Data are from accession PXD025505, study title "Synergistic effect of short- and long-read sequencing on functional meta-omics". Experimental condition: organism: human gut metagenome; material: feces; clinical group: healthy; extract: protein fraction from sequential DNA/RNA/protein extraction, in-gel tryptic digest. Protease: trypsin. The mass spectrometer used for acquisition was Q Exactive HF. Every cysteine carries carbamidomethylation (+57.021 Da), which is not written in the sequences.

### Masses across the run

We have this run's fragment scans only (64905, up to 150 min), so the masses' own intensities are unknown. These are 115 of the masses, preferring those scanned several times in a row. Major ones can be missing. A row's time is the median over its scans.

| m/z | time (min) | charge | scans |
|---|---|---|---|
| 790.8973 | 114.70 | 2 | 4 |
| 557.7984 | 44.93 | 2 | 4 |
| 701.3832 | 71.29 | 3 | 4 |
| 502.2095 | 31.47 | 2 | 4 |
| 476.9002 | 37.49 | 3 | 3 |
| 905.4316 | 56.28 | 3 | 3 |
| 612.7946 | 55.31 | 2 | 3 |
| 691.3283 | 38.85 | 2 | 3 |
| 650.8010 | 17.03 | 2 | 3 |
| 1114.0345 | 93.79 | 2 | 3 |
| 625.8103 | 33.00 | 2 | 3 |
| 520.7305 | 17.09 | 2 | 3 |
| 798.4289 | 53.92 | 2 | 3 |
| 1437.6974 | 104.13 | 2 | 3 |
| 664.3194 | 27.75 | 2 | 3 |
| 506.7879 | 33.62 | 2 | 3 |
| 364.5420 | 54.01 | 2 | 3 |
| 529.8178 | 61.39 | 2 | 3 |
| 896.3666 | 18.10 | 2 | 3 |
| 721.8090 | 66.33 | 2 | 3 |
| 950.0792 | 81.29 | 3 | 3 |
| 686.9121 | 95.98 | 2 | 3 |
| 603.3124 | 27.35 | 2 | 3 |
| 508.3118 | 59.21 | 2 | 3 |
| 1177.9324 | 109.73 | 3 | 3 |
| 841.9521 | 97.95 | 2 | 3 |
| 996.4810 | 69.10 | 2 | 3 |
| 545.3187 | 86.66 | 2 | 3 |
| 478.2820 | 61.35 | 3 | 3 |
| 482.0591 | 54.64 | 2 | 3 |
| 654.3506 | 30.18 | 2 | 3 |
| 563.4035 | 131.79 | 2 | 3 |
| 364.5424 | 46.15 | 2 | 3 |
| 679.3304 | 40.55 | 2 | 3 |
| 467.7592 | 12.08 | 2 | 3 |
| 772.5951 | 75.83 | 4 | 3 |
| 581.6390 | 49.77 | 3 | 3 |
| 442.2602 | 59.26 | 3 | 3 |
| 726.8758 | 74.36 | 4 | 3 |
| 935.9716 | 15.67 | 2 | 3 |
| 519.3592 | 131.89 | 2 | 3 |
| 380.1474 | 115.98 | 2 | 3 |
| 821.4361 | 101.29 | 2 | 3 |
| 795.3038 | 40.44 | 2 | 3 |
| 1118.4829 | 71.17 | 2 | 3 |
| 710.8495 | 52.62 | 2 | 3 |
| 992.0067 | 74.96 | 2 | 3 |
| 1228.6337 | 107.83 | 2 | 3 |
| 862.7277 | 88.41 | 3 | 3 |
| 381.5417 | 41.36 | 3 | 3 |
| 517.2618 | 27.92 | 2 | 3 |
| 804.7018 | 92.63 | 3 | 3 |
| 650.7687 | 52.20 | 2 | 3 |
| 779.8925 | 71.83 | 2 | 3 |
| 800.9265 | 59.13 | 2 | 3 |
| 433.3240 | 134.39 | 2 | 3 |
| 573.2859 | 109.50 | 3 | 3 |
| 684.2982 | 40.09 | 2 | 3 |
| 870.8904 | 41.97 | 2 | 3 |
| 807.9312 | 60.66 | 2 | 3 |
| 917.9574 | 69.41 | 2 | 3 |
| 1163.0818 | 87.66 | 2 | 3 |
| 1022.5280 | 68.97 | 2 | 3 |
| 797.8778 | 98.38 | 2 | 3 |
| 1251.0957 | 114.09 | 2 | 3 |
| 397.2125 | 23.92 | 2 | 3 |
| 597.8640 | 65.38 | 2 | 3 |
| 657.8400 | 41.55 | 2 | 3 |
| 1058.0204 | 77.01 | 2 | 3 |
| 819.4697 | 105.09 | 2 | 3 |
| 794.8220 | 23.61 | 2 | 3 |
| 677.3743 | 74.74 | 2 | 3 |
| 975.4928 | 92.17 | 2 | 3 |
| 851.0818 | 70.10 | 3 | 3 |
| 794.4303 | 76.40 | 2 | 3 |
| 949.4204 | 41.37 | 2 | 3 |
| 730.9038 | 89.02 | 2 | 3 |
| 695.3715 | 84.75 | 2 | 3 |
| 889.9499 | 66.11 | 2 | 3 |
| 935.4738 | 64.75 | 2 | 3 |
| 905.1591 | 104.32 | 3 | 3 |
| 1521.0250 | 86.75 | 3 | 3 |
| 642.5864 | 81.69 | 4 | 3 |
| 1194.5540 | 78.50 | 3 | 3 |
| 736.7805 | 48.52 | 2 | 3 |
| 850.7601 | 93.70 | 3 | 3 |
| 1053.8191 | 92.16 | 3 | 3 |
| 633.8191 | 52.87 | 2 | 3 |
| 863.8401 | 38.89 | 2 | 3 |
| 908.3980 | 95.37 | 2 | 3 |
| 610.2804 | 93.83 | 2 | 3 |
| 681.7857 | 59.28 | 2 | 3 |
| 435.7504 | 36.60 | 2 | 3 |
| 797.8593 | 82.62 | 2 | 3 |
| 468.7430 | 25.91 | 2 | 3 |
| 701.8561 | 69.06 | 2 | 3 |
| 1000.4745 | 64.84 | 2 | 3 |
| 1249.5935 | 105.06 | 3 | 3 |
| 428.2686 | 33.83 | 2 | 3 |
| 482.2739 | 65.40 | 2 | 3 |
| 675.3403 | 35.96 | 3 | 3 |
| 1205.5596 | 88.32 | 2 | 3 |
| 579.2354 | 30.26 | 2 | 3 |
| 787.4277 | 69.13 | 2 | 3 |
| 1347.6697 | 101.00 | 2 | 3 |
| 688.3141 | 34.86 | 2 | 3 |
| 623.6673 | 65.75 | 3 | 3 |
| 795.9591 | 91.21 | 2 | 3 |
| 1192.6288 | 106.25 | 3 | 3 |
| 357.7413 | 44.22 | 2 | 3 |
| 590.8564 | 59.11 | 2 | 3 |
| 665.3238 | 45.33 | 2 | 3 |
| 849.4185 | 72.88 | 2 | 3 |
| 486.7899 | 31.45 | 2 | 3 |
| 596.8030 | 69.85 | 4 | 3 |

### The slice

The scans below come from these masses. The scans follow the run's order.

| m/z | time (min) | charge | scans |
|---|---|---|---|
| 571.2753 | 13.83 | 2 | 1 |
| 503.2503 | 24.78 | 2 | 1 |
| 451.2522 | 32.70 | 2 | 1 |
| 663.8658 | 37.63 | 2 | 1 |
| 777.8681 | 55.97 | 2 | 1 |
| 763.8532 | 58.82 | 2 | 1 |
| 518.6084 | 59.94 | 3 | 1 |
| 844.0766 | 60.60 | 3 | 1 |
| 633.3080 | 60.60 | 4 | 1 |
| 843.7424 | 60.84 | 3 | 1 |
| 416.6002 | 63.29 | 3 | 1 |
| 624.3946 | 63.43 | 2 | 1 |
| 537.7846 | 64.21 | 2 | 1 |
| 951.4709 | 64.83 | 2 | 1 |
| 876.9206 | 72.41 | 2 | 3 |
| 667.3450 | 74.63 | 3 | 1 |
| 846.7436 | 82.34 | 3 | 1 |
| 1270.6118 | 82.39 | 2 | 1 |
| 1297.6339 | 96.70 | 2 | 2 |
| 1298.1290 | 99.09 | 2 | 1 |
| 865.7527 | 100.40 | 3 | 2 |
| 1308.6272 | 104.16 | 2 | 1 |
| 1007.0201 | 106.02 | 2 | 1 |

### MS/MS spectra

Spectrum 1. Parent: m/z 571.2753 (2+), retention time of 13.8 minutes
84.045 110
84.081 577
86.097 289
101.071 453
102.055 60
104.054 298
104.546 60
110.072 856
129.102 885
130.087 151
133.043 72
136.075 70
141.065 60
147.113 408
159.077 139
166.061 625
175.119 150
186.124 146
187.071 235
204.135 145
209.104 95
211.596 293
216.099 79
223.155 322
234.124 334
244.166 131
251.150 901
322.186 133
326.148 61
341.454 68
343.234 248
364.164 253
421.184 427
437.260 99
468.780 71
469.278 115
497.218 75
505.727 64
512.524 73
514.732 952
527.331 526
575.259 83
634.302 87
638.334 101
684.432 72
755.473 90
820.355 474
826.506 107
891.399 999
Best match: IHAGENVGCGK
Confidence: 0.99
What each peak is:
84.045  imm E-H2O
84.081  imm K-NH3
86.097  imm L/I
102.055  imm E
110.072  imm H
129.102  y1-H2O
130.087  y1-NH3
133.043  imm C(cam)
147.113  y1
159.077  int. GE-CO
186.124  y2-H2O
187.071  int. GE
204.135  y2
209.104  int. HA
223.155  a2
251.150  b2
322.186  b3
364.164  y3
421.184  y4
505.727  y10-H2O++
514.732  y10++
634.302  y6
820.355  y8
891.399  y9

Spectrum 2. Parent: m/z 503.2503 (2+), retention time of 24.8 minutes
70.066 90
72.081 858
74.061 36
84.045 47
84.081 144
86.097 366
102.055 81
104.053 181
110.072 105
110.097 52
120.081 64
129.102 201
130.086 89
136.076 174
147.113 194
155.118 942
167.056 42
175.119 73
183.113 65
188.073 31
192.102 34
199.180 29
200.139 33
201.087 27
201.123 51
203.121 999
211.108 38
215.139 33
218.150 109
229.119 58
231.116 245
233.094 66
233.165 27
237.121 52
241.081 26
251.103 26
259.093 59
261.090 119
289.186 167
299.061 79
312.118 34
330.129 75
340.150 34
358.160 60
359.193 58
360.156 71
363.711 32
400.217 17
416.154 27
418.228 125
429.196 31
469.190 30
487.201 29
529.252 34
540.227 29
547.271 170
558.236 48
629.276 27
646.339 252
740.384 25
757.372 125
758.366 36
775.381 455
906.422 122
Best match: VMEVEEAAK
Confidence: 0.99
What each peak is:
72.081  imm V
84.045  imm E-H2O
84.081  imm K-NH3
102.055  imm E
104.053  imm M
129.102  y1-H2O
130.086  y1-NH3
147.113  y1
200.139  y2-H2O
201.087  int. EA
201.123  y2-NH3
203.121  a2
211.108  int. EV-H2O
218.150  y2
229.119  int. EV
231.116  b2
233.094  int. ME-CO
241.081  int. EE-H2O
259.093  int. EE
261.090  int. ME
289.186  y3
312.118  int. EEA-H2O
330.129  int. EEA
340.150  int. EVE-H2O
358.160  int. EVE
360.156  b3
400.217  y4-H2O
418.228  y4
429.196  int. VEEA
487.201  int. EVEE
547.271  y5
646.339  y6
757.372  y7-H2O
775.381  y7
906.422  y8

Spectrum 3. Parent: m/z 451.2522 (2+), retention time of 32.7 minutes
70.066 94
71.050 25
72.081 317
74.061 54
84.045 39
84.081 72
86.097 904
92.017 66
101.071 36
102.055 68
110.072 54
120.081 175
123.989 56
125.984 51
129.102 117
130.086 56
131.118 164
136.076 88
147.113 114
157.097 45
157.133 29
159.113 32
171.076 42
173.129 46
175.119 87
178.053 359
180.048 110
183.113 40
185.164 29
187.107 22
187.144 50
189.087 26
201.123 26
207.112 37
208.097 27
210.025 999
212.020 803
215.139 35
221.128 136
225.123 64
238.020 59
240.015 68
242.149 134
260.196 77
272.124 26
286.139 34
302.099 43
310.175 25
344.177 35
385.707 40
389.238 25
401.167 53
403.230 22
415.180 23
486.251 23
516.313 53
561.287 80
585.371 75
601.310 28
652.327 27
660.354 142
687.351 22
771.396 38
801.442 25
Best match: LQVGDEIK
Confidence: 0.99
What each peak is:
72.081  imm V
84.045  imm E-H2O
84.081  imm K-NH3
86.097  imm L/I
101.071  imm Q
102.055  imm E
129.102  y1-H2O
130.086  y1-NH3
147.113  y1
225.123  b2-NH3
242.149  b2
260.196  y2
272.124  int. VGD
302.099  int. GDE
385.707  y7-H2O++
389.238  y3
401.167  int. VGDE
415.180  int. GDEI
486.251  y4-H2O
561.287  y5
660.354  y6

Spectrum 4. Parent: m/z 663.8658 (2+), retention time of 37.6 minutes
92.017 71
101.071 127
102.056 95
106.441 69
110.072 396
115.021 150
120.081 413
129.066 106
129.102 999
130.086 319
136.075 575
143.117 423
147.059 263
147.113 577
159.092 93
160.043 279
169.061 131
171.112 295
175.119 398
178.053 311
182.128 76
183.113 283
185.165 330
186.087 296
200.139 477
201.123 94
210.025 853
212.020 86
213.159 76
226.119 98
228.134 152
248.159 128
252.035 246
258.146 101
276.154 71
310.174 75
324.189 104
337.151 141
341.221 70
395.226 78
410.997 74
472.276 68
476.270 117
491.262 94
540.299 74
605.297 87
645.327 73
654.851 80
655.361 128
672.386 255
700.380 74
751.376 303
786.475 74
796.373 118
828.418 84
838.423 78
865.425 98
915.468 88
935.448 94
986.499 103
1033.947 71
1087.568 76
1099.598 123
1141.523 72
Best match: QVLANEPVTVEK
Confidence: 0.99
What each peak is:
101.071  a1
102.056  imm E
129.102  y1-H2O
130.086  y1-NH3
147.113  y1
200.139  a2
228.134  b2
258.146  y2-H2O
276.154  y2
324.189  b3-NH3
341.221  b3
395.226  b4-NH3
476.270  y4
654.851  p-H2O++
655.361  p-NH3++
672.386  y6
915.468  y8
986.499  y9
1099.598  y10

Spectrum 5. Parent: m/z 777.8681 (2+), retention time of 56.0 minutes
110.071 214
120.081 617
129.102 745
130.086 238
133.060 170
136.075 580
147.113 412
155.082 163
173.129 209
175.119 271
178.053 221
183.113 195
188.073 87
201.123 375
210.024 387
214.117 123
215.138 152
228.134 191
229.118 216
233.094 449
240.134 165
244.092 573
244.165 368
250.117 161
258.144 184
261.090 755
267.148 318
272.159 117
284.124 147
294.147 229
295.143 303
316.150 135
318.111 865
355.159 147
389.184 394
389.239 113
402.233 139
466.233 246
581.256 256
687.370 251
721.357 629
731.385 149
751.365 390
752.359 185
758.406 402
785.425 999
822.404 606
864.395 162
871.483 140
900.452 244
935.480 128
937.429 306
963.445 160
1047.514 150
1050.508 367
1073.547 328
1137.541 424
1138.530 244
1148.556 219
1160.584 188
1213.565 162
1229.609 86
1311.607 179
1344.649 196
Best match: MEGVSDIAGIDTAM(+15.99)K as its M+1 isotope
Confidence: 0.90
What each peak is:
129.102  y1-H2O
130.086  y1-NH3
147.113  y1
233.094  a2
261.090  b2
294.147  y2
316.150  int. SDI
318.111  b3
402.233  y4-CH4SO
466.233  y4
581.256  y5
687.370  y7-CH4SO
751.365  y7
758.406  y8-CH4SO
822.404  y8
871.483  y9-CH4SO
935.480  y9
1050.508  y10
1073.547  y11-CH4SO
1137.541  y11

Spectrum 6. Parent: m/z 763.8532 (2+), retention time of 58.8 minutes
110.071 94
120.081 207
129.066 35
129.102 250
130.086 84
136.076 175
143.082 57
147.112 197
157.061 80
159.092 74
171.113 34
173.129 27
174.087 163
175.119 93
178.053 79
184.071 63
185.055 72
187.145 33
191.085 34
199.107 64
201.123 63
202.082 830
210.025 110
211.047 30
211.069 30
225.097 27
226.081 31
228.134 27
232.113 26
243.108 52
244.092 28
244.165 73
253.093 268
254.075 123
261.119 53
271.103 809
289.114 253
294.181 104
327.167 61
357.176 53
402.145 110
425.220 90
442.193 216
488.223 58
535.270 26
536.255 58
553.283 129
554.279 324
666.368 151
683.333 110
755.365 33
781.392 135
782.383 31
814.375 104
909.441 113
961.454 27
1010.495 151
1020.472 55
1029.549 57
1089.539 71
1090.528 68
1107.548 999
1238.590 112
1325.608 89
Best match: NSSMPTQDIQMFK
Confidence: 0.99
What each peak is:
120.081  imm F
129.102  y1-H2O
130.086  y1-NH3
147.112  y1
171.113  int. PT-CO
174.087  a2
184.071  b2-H2O
185.055  b2-NH3
199.107  int. PT
202.082  b2
244.092  int. QD
261.119  a3
271.103  b3-H2O
289.114  b3
294.181  y2
327.167  int. PTQ
357.176  int. QDI
402.145  b4-H2O
425.220  y3
442.193  int. PTQD
535.270  y4-H2O
536.255  y4-NH3
553.283  y4
554.279  y9++
666.368  y5
683.333  int. PTQDIQ
781.392  y6
909.441  y7
1010.495  y8
1089.539  y9-H2O
1090.528  y9-NH3
1107.548  y9
1238.590  y10
1325.608  y11

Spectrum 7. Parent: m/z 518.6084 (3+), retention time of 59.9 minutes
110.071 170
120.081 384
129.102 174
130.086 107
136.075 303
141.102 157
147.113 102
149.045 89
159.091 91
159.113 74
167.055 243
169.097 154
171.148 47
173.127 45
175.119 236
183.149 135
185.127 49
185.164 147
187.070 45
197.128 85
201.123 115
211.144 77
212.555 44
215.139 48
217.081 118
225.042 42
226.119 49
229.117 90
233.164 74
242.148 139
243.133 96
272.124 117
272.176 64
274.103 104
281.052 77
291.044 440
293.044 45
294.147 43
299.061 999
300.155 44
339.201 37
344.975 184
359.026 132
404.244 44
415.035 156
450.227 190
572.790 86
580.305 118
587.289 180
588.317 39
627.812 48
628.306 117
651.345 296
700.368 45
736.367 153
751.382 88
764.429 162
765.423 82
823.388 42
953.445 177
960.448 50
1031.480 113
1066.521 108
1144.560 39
Best match: APGLAAADAADAARAGGK
Confidence: 0.50
What each peak is:
129.102  y1-H2O
130.086  y1-NH3
141.102  a2
147.113  y1
169.097  b2
226.119  b3
339.201  b4
572.790  y13++
1066.521  b13
1144.560  y13

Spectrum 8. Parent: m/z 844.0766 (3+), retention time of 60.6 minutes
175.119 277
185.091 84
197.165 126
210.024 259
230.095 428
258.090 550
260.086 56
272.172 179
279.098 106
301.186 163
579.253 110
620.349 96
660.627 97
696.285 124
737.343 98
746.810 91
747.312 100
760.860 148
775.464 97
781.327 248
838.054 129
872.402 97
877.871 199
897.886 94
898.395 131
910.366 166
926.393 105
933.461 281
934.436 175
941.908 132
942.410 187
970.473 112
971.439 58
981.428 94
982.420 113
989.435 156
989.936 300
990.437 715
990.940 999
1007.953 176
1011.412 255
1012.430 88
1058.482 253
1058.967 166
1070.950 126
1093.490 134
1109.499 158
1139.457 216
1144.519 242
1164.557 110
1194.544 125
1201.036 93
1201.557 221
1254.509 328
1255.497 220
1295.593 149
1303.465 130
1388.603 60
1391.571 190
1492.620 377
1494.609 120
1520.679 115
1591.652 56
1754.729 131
Best match: KLATTFIYVTHDQTEAMTMGDR as its M+1 isotope
Confidence: 0.99
What each peak is:
175.119  y1
579.253  y5
696.285  y12++
746.810  y13++
747.312  y13++ isotope
775.464  b7
781.327  y7
838.054  p-NH3+++
877.871  y15++
910.366  y8
934.436  y16++
1007.953  y17++
1011.412  y9
1058.482  y18++
1144.519  y20++
1254.509  y11
1391.571  y12
1492.620  y13
1754.729  y15

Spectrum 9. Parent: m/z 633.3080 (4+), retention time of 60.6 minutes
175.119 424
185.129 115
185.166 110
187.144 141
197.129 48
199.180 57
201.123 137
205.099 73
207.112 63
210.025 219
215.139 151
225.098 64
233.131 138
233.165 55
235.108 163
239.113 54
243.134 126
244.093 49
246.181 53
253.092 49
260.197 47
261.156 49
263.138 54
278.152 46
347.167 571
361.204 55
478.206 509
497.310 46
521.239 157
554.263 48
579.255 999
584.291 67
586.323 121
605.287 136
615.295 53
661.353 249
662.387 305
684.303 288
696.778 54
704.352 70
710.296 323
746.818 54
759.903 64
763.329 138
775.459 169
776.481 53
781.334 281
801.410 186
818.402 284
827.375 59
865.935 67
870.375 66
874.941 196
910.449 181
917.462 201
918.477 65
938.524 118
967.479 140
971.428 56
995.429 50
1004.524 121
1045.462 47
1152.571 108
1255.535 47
Best match: KLATTFIYVTHDQTEAMTMGDR as its M+1 isotope
Confidence: 0.99
What each peak is:
175.119  y1
185.129  int. LA
201.123  int. VT
225.098  int. HD-CO
239.113  int. TH
244.093  int. DQ
253.092  int. HD
263.138  int. YV
347.167  y3
478.206  y4
497.310  b5-H2O
579.255  y5
662.387  b6
710.296  y6
746.818  y13++
759.903  b13++
763.329  y7-H2O
775.459  b7
781.334  y7
801.410  b14-H2O++
865.935  b15-H2O++
874.941  b15++
910.449  b16++
938.524  b8
967.479  b17-NH3++

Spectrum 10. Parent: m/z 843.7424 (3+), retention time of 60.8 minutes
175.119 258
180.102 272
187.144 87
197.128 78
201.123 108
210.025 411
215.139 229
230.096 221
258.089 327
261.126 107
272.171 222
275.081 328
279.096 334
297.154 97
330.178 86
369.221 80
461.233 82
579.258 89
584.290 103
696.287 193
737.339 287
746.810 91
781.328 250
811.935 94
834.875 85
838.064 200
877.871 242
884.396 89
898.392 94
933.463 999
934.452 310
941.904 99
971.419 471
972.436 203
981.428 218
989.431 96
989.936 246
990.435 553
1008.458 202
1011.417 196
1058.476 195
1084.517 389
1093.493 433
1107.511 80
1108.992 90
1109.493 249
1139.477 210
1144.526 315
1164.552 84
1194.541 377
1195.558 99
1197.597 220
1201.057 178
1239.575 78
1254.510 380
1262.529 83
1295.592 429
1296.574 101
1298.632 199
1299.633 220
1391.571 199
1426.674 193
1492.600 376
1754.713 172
Best match: KLATTFIYVTHDQTEAMTMGDR
Confidence: 0.99
What each peak is:
175.119  y1
579.258  y5
696.287  y12++
746.810  y13++
781.328  y7
838.064  p-NH3+++
877.871  y15++
1011.417  y9
1058.476  y18++
1108.992  y19++
1139.477  y10
1144.526  y20++
1201.057  y21++
1254.510  y11
1391.571  y12
1492.600  y13
1754.713  y15

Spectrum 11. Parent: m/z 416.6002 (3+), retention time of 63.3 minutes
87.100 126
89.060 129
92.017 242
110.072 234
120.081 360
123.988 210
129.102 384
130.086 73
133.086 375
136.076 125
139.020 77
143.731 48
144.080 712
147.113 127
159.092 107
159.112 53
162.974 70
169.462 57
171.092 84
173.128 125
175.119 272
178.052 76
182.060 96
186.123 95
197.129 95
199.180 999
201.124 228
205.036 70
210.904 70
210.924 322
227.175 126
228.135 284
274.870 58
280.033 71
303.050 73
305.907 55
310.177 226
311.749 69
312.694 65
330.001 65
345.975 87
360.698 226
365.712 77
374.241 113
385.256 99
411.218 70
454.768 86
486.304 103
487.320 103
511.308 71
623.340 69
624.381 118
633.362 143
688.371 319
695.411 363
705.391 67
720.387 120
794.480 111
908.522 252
Best match: LIINVAHLGLGK
Confidence: 0.99
What each peak is:
110.072  imm H
129.102  y1-H2O
130.086  y1-NH3
147.113  y1
159.112  y3++
186.123  y2-H2O
199.180  a2
227.175  b2
228.135  int. GLG
312.694  y6++
374.241  y4
454.768  y9++
487.320  y5
511.308  y10++
624.381  y6
695.411  y7
794.480  y8
908.522  y9

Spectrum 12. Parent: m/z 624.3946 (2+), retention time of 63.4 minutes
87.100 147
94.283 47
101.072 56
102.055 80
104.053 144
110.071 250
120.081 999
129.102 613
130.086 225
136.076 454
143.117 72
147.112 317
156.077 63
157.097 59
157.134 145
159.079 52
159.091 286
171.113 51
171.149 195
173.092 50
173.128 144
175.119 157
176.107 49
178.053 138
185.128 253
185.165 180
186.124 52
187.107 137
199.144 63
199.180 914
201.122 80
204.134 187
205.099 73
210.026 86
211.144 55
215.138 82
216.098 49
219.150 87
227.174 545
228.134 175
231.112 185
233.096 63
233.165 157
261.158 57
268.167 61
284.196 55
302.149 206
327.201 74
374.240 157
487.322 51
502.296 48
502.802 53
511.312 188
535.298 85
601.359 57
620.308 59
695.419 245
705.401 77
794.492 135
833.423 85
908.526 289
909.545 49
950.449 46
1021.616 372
Same neutral mass as scan 11, at another charge and at about the same time. Recurring here: scan 11's b2, y1, y4, y5, y7, y8, y9 and y10++.
Best match: LIINVAHLGLGK
Confidence: 0.99
What each peak is:
110.071  imm H
129.102  y1-H2O
130.086  y1-NH3
147.112  y1
186.124  y2-H2O
187.107  y2-NH3
199.180  a2
204.134  y2
227.174  b2
228.134  int. GLG
284.196  int. LGL
327.201  int. INV
374.240  y4
487.322  y5
502.802  y10-NH3++
511.312  y10++
695.419  y7
794.492  y8
908.526  y9
1021.616  y10

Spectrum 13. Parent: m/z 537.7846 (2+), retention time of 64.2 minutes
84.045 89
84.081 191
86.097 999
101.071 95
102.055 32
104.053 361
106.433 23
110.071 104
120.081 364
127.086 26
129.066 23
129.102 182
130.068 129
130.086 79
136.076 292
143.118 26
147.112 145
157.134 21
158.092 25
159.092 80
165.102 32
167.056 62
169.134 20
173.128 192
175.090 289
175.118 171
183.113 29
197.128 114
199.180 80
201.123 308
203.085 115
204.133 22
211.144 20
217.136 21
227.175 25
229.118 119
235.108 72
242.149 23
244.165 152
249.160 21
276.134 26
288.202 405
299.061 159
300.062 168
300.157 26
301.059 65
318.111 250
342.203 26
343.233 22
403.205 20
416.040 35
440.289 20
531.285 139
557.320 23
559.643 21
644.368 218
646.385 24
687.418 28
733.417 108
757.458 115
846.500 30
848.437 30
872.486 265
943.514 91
Best match: MADILQDIR
Confidence: 0.99
What each peak is:
84.045  imm Q-NH3
86.097  imm L/I
101.071  imm Q
104.053  imm M
158.092  y1-NH3
175.090  a2
175.118  y1
199.180  int. IL-CO
201.123  int. DI-CO
203.085  b2
227.175  int. IL
229.118  int. DI
242.149  int. LQ
288.202  y2
300.157  int. ADI
318.111  b3
342.203  int. DIL
531.285  y4
644.368  y5
757.458  y6
872.486  y7
943.514  y8

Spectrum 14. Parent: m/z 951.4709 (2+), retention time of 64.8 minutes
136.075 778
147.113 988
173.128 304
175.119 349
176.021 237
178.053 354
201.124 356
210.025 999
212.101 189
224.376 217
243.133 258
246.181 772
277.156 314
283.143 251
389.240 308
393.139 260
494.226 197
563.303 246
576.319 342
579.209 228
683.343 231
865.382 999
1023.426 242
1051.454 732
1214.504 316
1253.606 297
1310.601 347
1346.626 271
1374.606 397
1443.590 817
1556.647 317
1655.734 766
Best match: RSENYSQWYNDLVVK as its M+1 isotope
Confidence: 0.99
What each peak is:
136.075  imm Y
147.113  y1
246.181  y2
393.139  int. YND
865.382  b7
1051.454  b8
1214.504  b9
1443.590  b11
1556.647  b12
1655.734  b13

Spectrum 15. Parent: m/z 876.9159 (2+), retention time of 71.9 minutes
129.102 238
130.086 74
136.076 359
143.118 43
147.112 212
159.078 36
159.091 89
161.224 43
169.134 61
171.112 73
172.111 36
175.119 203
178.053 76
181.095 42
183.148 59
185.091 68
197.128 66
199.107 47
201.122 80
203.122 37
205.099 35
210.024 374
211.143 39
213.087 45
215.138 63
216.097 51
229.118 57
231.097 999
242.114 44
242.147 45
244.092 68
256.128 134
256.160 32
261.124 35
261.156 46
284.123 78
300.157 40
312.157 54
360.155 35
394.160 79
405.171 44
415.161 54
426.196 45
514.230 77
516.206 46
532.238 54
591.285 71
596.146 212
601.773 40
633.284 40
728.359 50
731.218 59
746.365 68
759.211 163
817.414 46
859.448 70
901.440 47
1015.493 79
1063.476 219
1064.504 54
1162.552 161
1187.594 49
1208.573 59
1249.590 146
Best match: N(+0.98)GAFSLVGGGDSVACVNK
Confidence: 0.65
What each peak is:
129.102  y1-H2O
130.086  y1-NH3
147.112  y1
216.097  a3
244.092  b3
261.156  y2
532.238  y11++
591.285  b6
746.365  y15-H2O++
1063.476  b12
1162.552  b13

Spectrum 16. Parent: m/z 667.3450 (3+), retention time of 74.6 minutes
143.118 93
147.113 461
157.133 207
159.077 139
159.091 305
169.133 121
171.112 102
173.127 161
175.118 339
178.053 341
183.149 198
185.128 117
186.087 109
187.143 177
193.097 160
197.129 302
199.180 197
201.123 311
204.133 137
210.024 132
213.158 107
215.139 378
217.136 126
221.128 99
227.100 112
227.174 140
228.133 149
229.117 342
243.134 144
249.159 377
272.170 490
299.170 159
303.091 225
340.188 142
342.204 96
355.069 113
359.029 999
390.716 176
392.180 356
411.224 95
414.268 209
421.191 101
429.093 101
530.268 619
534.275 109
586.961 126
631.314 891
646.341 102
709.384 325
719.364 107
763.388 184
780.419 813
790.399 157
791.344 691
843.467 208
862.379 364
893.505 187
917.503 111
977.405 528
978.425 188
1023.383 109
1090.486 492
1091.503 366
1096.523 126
Best match: LPEIAKNAIADACTGSNPR as its M+2 isotope
Confidence: 0.95
What each peak is:
175.118  y1
183.149  a2
272.170  y2
299.170  int. NAI
340.188  b3
411.224  int. PEIA
530.268  y5
631.314  y6
763.388  b15++
791.344  y7
862.379  y8
977.405  y9

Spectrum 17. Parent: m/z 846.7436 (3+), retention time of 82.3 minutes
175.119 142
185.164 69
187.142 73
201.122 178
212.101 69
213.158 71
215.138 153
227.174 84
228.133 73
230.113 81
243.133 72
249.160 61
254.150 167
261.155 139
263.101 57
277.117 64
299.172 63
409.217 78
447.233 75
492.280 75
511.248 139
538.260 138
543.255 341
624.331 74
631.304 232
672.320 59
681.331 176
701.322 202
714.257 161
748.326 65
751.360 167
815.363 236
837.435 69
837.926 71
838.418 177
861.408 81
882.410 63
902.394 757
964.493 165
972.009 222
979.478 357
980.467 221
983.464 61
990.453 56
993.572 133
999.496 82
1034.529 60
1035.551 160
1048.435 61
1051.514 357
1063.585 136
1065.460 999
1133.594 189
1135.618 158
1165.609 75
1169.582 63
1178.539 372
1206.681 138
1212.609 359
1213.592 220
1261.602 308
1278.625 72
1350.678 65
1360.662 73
Best match: ASLELNNKEFDVLYSNYEFSR
Confidence: 0.99
What each peak is:
175.119  y1
254.150  b3-H2O
409.217  y3
538.260  y4
631.304  b11++
672.320  b12-NH3++
701.322  y5
815.363  y6
902.394  y7
999.496  b9
1048.435  y8-NH3
1065.460  y8
1178.539  y9
1261.602  b11
1360.662  b12

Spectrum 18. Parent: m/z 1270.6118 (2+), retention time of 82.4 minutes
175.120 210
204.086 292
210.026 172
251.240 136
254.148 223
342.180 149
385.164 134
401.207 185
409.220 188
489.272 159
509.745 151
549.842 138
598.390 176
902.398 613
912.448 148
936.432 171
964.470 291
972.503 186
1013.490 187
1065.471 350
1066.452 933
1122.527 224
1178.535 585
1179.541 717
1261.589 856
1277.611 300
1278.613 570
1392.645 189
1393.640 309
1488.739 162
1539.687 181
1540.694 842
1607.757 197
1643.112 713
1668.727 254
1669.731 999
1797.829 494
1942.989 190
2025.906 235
Best match: ASLELNNKEFDVLYSN(+0.98)YEFSR as its M+1 isotope
Confidence: 0.45
Alternatives: ASLELNNKEFDVLYSNYEFSR as its M+2 isotope, probability 0.40
What each peak is (first sequence):
175.120  y1
254.148  b3-H2O
342.180  int. LNN
401.207  b4
409.220  y3
1066.452  y8
1179.541  y9
1261.589  b11
1278.613  y10
1393.640  y11
1540.694  y12
1669.731  y13
1797.829  y14
2025.906  y16

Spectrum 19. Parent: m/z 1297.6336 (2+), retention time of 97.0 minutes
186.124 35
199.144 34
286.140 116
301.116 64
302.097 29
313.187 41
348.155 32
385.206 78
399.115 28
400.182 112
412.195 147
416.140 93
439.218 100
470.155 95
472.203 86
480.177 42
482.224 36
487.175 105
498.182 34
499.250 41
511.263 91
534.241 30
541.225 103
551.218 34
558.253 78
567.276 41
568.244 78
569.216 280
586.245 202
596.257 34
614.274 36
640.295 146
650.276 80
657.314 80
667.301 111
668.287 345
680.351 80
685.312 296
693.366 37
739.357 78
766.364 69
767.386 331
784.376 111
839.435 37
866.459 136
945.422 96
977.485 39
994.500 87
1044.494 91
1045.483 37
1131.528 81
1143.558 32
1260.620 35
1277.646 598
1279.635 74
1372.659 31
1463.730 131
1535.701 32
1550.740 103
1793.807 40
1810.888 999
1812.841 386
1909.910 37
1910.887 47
Best match: VVNGEDAVPYSWPWQVSLQYEK
Confidence: 0.99
What each peak is:
199.144  b2
286.140  int. DAV
301.116  int. NGE
302.097  int. GED
313.187  b3
348.155  int. PYS
400.182  int. VNGE
412.195  int. PWQ
416.140  int. NGED
439.218  y3
482.224  b5-NH3
499.250  b5
511.263  int. PWQV
567.276  y4
596.257  b6-H2O
614.274  b6
657.314  a7
667.301  b7-H2O
668.287  b7-NH3
680.351  y5
685.312  b7
766.364  b8-H2O
767.386  y6
784.376  b8
866.459  y7
977.485  y8-NH3
1044.494  b10
1131.528  b11
1260.620  y10-NH3
1277.646  y10
1463.730  y11
1550.740  y12
1810.888  y14

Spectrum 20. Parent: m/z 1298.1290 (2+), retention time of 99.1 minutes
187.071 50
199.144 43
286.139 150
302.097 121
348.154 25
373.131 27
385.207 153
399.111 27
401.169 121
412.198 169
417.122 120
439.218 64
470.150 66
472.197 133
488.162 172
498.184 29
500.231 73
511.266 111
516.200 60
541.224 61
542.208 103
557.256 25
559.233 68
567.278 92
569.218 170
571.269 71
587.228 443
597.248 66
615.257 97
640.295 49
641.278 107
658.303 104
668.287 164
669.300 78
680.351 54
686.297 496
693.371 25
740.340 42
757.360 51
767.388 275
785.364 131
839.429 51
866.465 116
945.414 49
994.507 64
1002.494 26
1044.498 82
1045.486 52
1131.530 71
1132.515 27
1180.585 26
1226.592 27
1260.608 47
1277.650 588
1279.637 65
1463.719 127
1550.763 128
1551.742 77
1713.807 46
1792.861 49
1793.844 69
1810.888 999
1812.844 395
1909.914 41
Compared with scan 19, this peptide measures about 0.99 Da heavier. The peaks in common include that scan's y4, y5, y6, y7, y10, y11, y12 and y14. Shifted by that mass: scan 19's b5 to 500.231, b6 to 615.257, b7 to 686.297, b8 to 785.364, b10 to 1045.486.
Best match: VVN(+0.98)GEDAVPYSWPWQVSLQYEK
Confidence: 0.95
What each peak is:
187.071  int. GE
199.144  b2
286.139  int. DAV
302.097  int. N(+0.98)GE
348.154  int. PYS
373.131  int. GEDA
412.198  int. PWQ
417.122  int. N(+0.98)GED
439.218  y3
500.231  b5
511.266  int. PWQV
567.278  y4
597.248  b6-H2O
615.257  b6
658.303  a7
668.287  b7-H2O
680.351  y5
686.297  b7
767.388  y6
785.364  b8
866.465  y7
994.507  y8
1045.486  b10
1132.515  b11
1180.585  y9
1260.608  y10-NH3
1277.650  y10
1463.719  y11
1550.763  y12
1713.807  y13
1792.861  y14-H2O
1793.844  y14-NH3
1810.888  y14
1909.914  y15

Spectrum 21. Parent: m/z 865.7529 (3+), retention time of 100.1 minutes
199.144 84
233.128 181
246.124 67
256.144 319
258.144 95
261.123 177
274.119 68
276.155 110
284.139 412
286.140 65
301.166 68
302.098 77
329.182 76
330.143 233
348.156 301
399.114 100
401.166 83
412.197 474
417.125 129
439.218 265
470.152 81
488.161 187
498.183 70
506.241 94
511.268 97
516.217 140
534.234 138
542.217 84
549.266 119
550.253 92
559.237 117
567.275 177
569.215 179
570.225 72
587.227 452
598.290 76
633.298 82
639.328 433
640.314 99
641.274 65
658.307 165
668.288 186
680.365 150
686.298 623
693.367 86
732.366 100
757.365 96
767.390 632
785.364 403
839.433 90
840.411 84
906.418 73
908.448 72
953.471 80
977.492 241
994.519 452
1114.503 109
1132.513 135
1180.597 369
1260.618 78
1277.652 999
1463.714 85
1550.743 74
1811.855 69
Same neutral mass as scan 20, at another charge. The peaks in common include that scan's y4, y5, y6, y8, y9, y10, y11 and y12.
Best match: VVN(+0.98)GEDAVPYSWPWQVSLQYEK
Confidence: 0.90
What each peak is:
199.144  b2
233.128  int. PY-CO
246.124  int. SW-CO
258.144  y2-H2O
261.123  int. PY
274.119  int. SW
276.155  y2
284.139  y4++
286.140  int. DAV
302.098  int. N(+0.98)GE
329.182  int. SLQ
330.143  int. PYS-H2O
348.156  int. PYS
401.166  int. VN(+0.98)GE
412.197  int. PWQ
417.125  int. N(+0.98)GED
439.218  y3
511.268  int. PWQV
534.234  int. PYSW
549.266  y4-H2O
550.253  y4-NH3
567.275  y4
639.328  y10++
658.307  a7
668.288  b7-H2O
680.365  y5
686.298  b7
732.366  y11++
767.390  y6
785.364  b8
977.492  y8-NH3
994.519  y8
1114.503  b11-H2O
1132.513  b11
1180.597  y9
1260.618  y10-NH3
1277.652  y10
1463.714  y11
1550.743  y12

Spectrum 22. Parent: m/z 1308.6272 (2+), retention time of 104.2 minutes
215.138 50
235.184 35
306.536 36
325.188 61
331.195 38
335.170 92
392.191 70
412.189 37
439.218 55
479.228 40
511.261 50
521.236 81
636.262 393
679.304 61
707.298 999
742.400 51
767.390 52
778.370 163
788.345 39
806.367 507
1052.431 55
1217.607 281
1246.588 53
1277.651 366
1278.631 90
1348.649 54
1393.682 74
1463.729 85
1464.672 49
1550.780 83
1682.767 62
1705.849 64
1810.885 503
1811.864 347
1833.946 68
Best match: unknown

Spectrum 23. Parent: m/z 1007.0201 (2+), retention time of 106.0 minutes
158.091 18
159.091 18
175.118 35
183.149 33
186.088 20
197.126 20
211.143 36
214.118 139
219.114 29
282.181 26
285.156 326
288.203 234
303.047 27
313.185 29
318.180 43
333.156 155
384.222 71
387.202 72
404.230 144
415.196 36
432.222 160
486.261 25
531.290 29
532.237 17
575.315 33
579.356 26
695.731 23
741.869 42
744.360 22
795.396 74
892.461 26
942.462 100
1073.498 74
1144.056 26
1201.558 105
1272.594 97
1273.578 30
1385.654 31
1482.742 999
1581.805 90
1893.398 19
Best match: VNAFVPLAQMFGYATDLR
Confidence: 0.99
What each peak is:
158.091  y1-NH3
175.118  y1
183.149  int. PL-CO
186.088  int. NA
197.126  int. VP
211.143  int. PL
214.118  b2
219.114  int. AF
282.181  int. PLA
285.156  b3
288.203  y2
313.185  int. LAQ
318.180  int. AFV
333.156  int. NAF
404.230  a4
415.196  b4-NH3
432.222  b4
486.261  y4-H2O
531.290  b5
575.315  y5
741.869  y13++
795.396  y7
942.462  y8
1073.498  y9
1201.558  y10
1272.594  y11
1482.742  y13
1581.805  y14

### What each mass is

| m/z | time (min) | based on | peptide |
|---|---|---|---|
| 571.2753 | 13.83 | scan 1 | IHAGENVGCGK |
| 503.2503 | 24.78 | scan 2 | VMEVEEAAK |
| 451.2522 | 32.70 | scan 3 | LQVGDEIK |
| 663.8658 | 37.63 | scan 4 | QVLANEPVTVEK |
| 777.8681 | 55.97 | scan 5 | MEGVSDIAGIDTAM(+15.99)K as its M+1 isotope |
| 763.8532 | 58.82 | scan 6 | NSSMPTQDIQMFK |
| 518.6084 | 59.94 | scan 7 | APGLAAADAADAARAGGK (uncertain) |
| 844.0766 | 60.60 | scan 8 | KLATTFIYVTHDQTEAMTMGDR as its M+1 isotope |
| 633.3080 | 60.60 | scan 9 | KLATTFIYVTHDQTEAMTMGDR as its M+1 isotope |
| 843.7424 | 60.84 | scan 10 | KLATTFIYVTHDQTEAMTMGDR |
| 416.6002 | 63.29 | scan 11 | LIINVAHLGLGK |
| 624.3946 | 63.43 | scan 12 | LIINVAHLGLGK |
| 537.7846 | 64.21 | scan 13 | MADILQDIR |
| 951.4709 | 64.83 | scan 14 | RSENYSQWYNDLVVK as its M+1 isotope |
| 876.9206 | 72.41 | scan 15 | N(+0.98)GAFSLVGGGDSVACVNK (uncertain) |
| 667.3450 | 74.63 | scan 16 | LPEIAKNAIADACTGSNPR as its M+2 isotope |
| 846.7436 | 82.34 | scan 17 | ASLELNNKEFDVLYSNYEFSR |
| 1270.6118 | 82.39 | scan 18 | ASLELNNKEFDVLYSN(+0.98)YEFSR as its M+1 isotope (uncertain) |
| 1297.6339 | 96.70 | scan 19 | VVNGEDAVPYSWPWQVSLQYEK |
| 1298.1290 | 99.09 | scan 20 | VVN(+0.98)GEDAVPYSWPWQVSLQYEK |
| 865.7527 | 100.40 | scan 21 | VVN(+0.98)GEDAVPYSWPWQVSLQYEK |
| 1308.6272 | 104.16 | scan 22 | not assigned |
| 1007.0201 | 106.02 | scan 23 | VNAFVPLAQMFGYATDLR |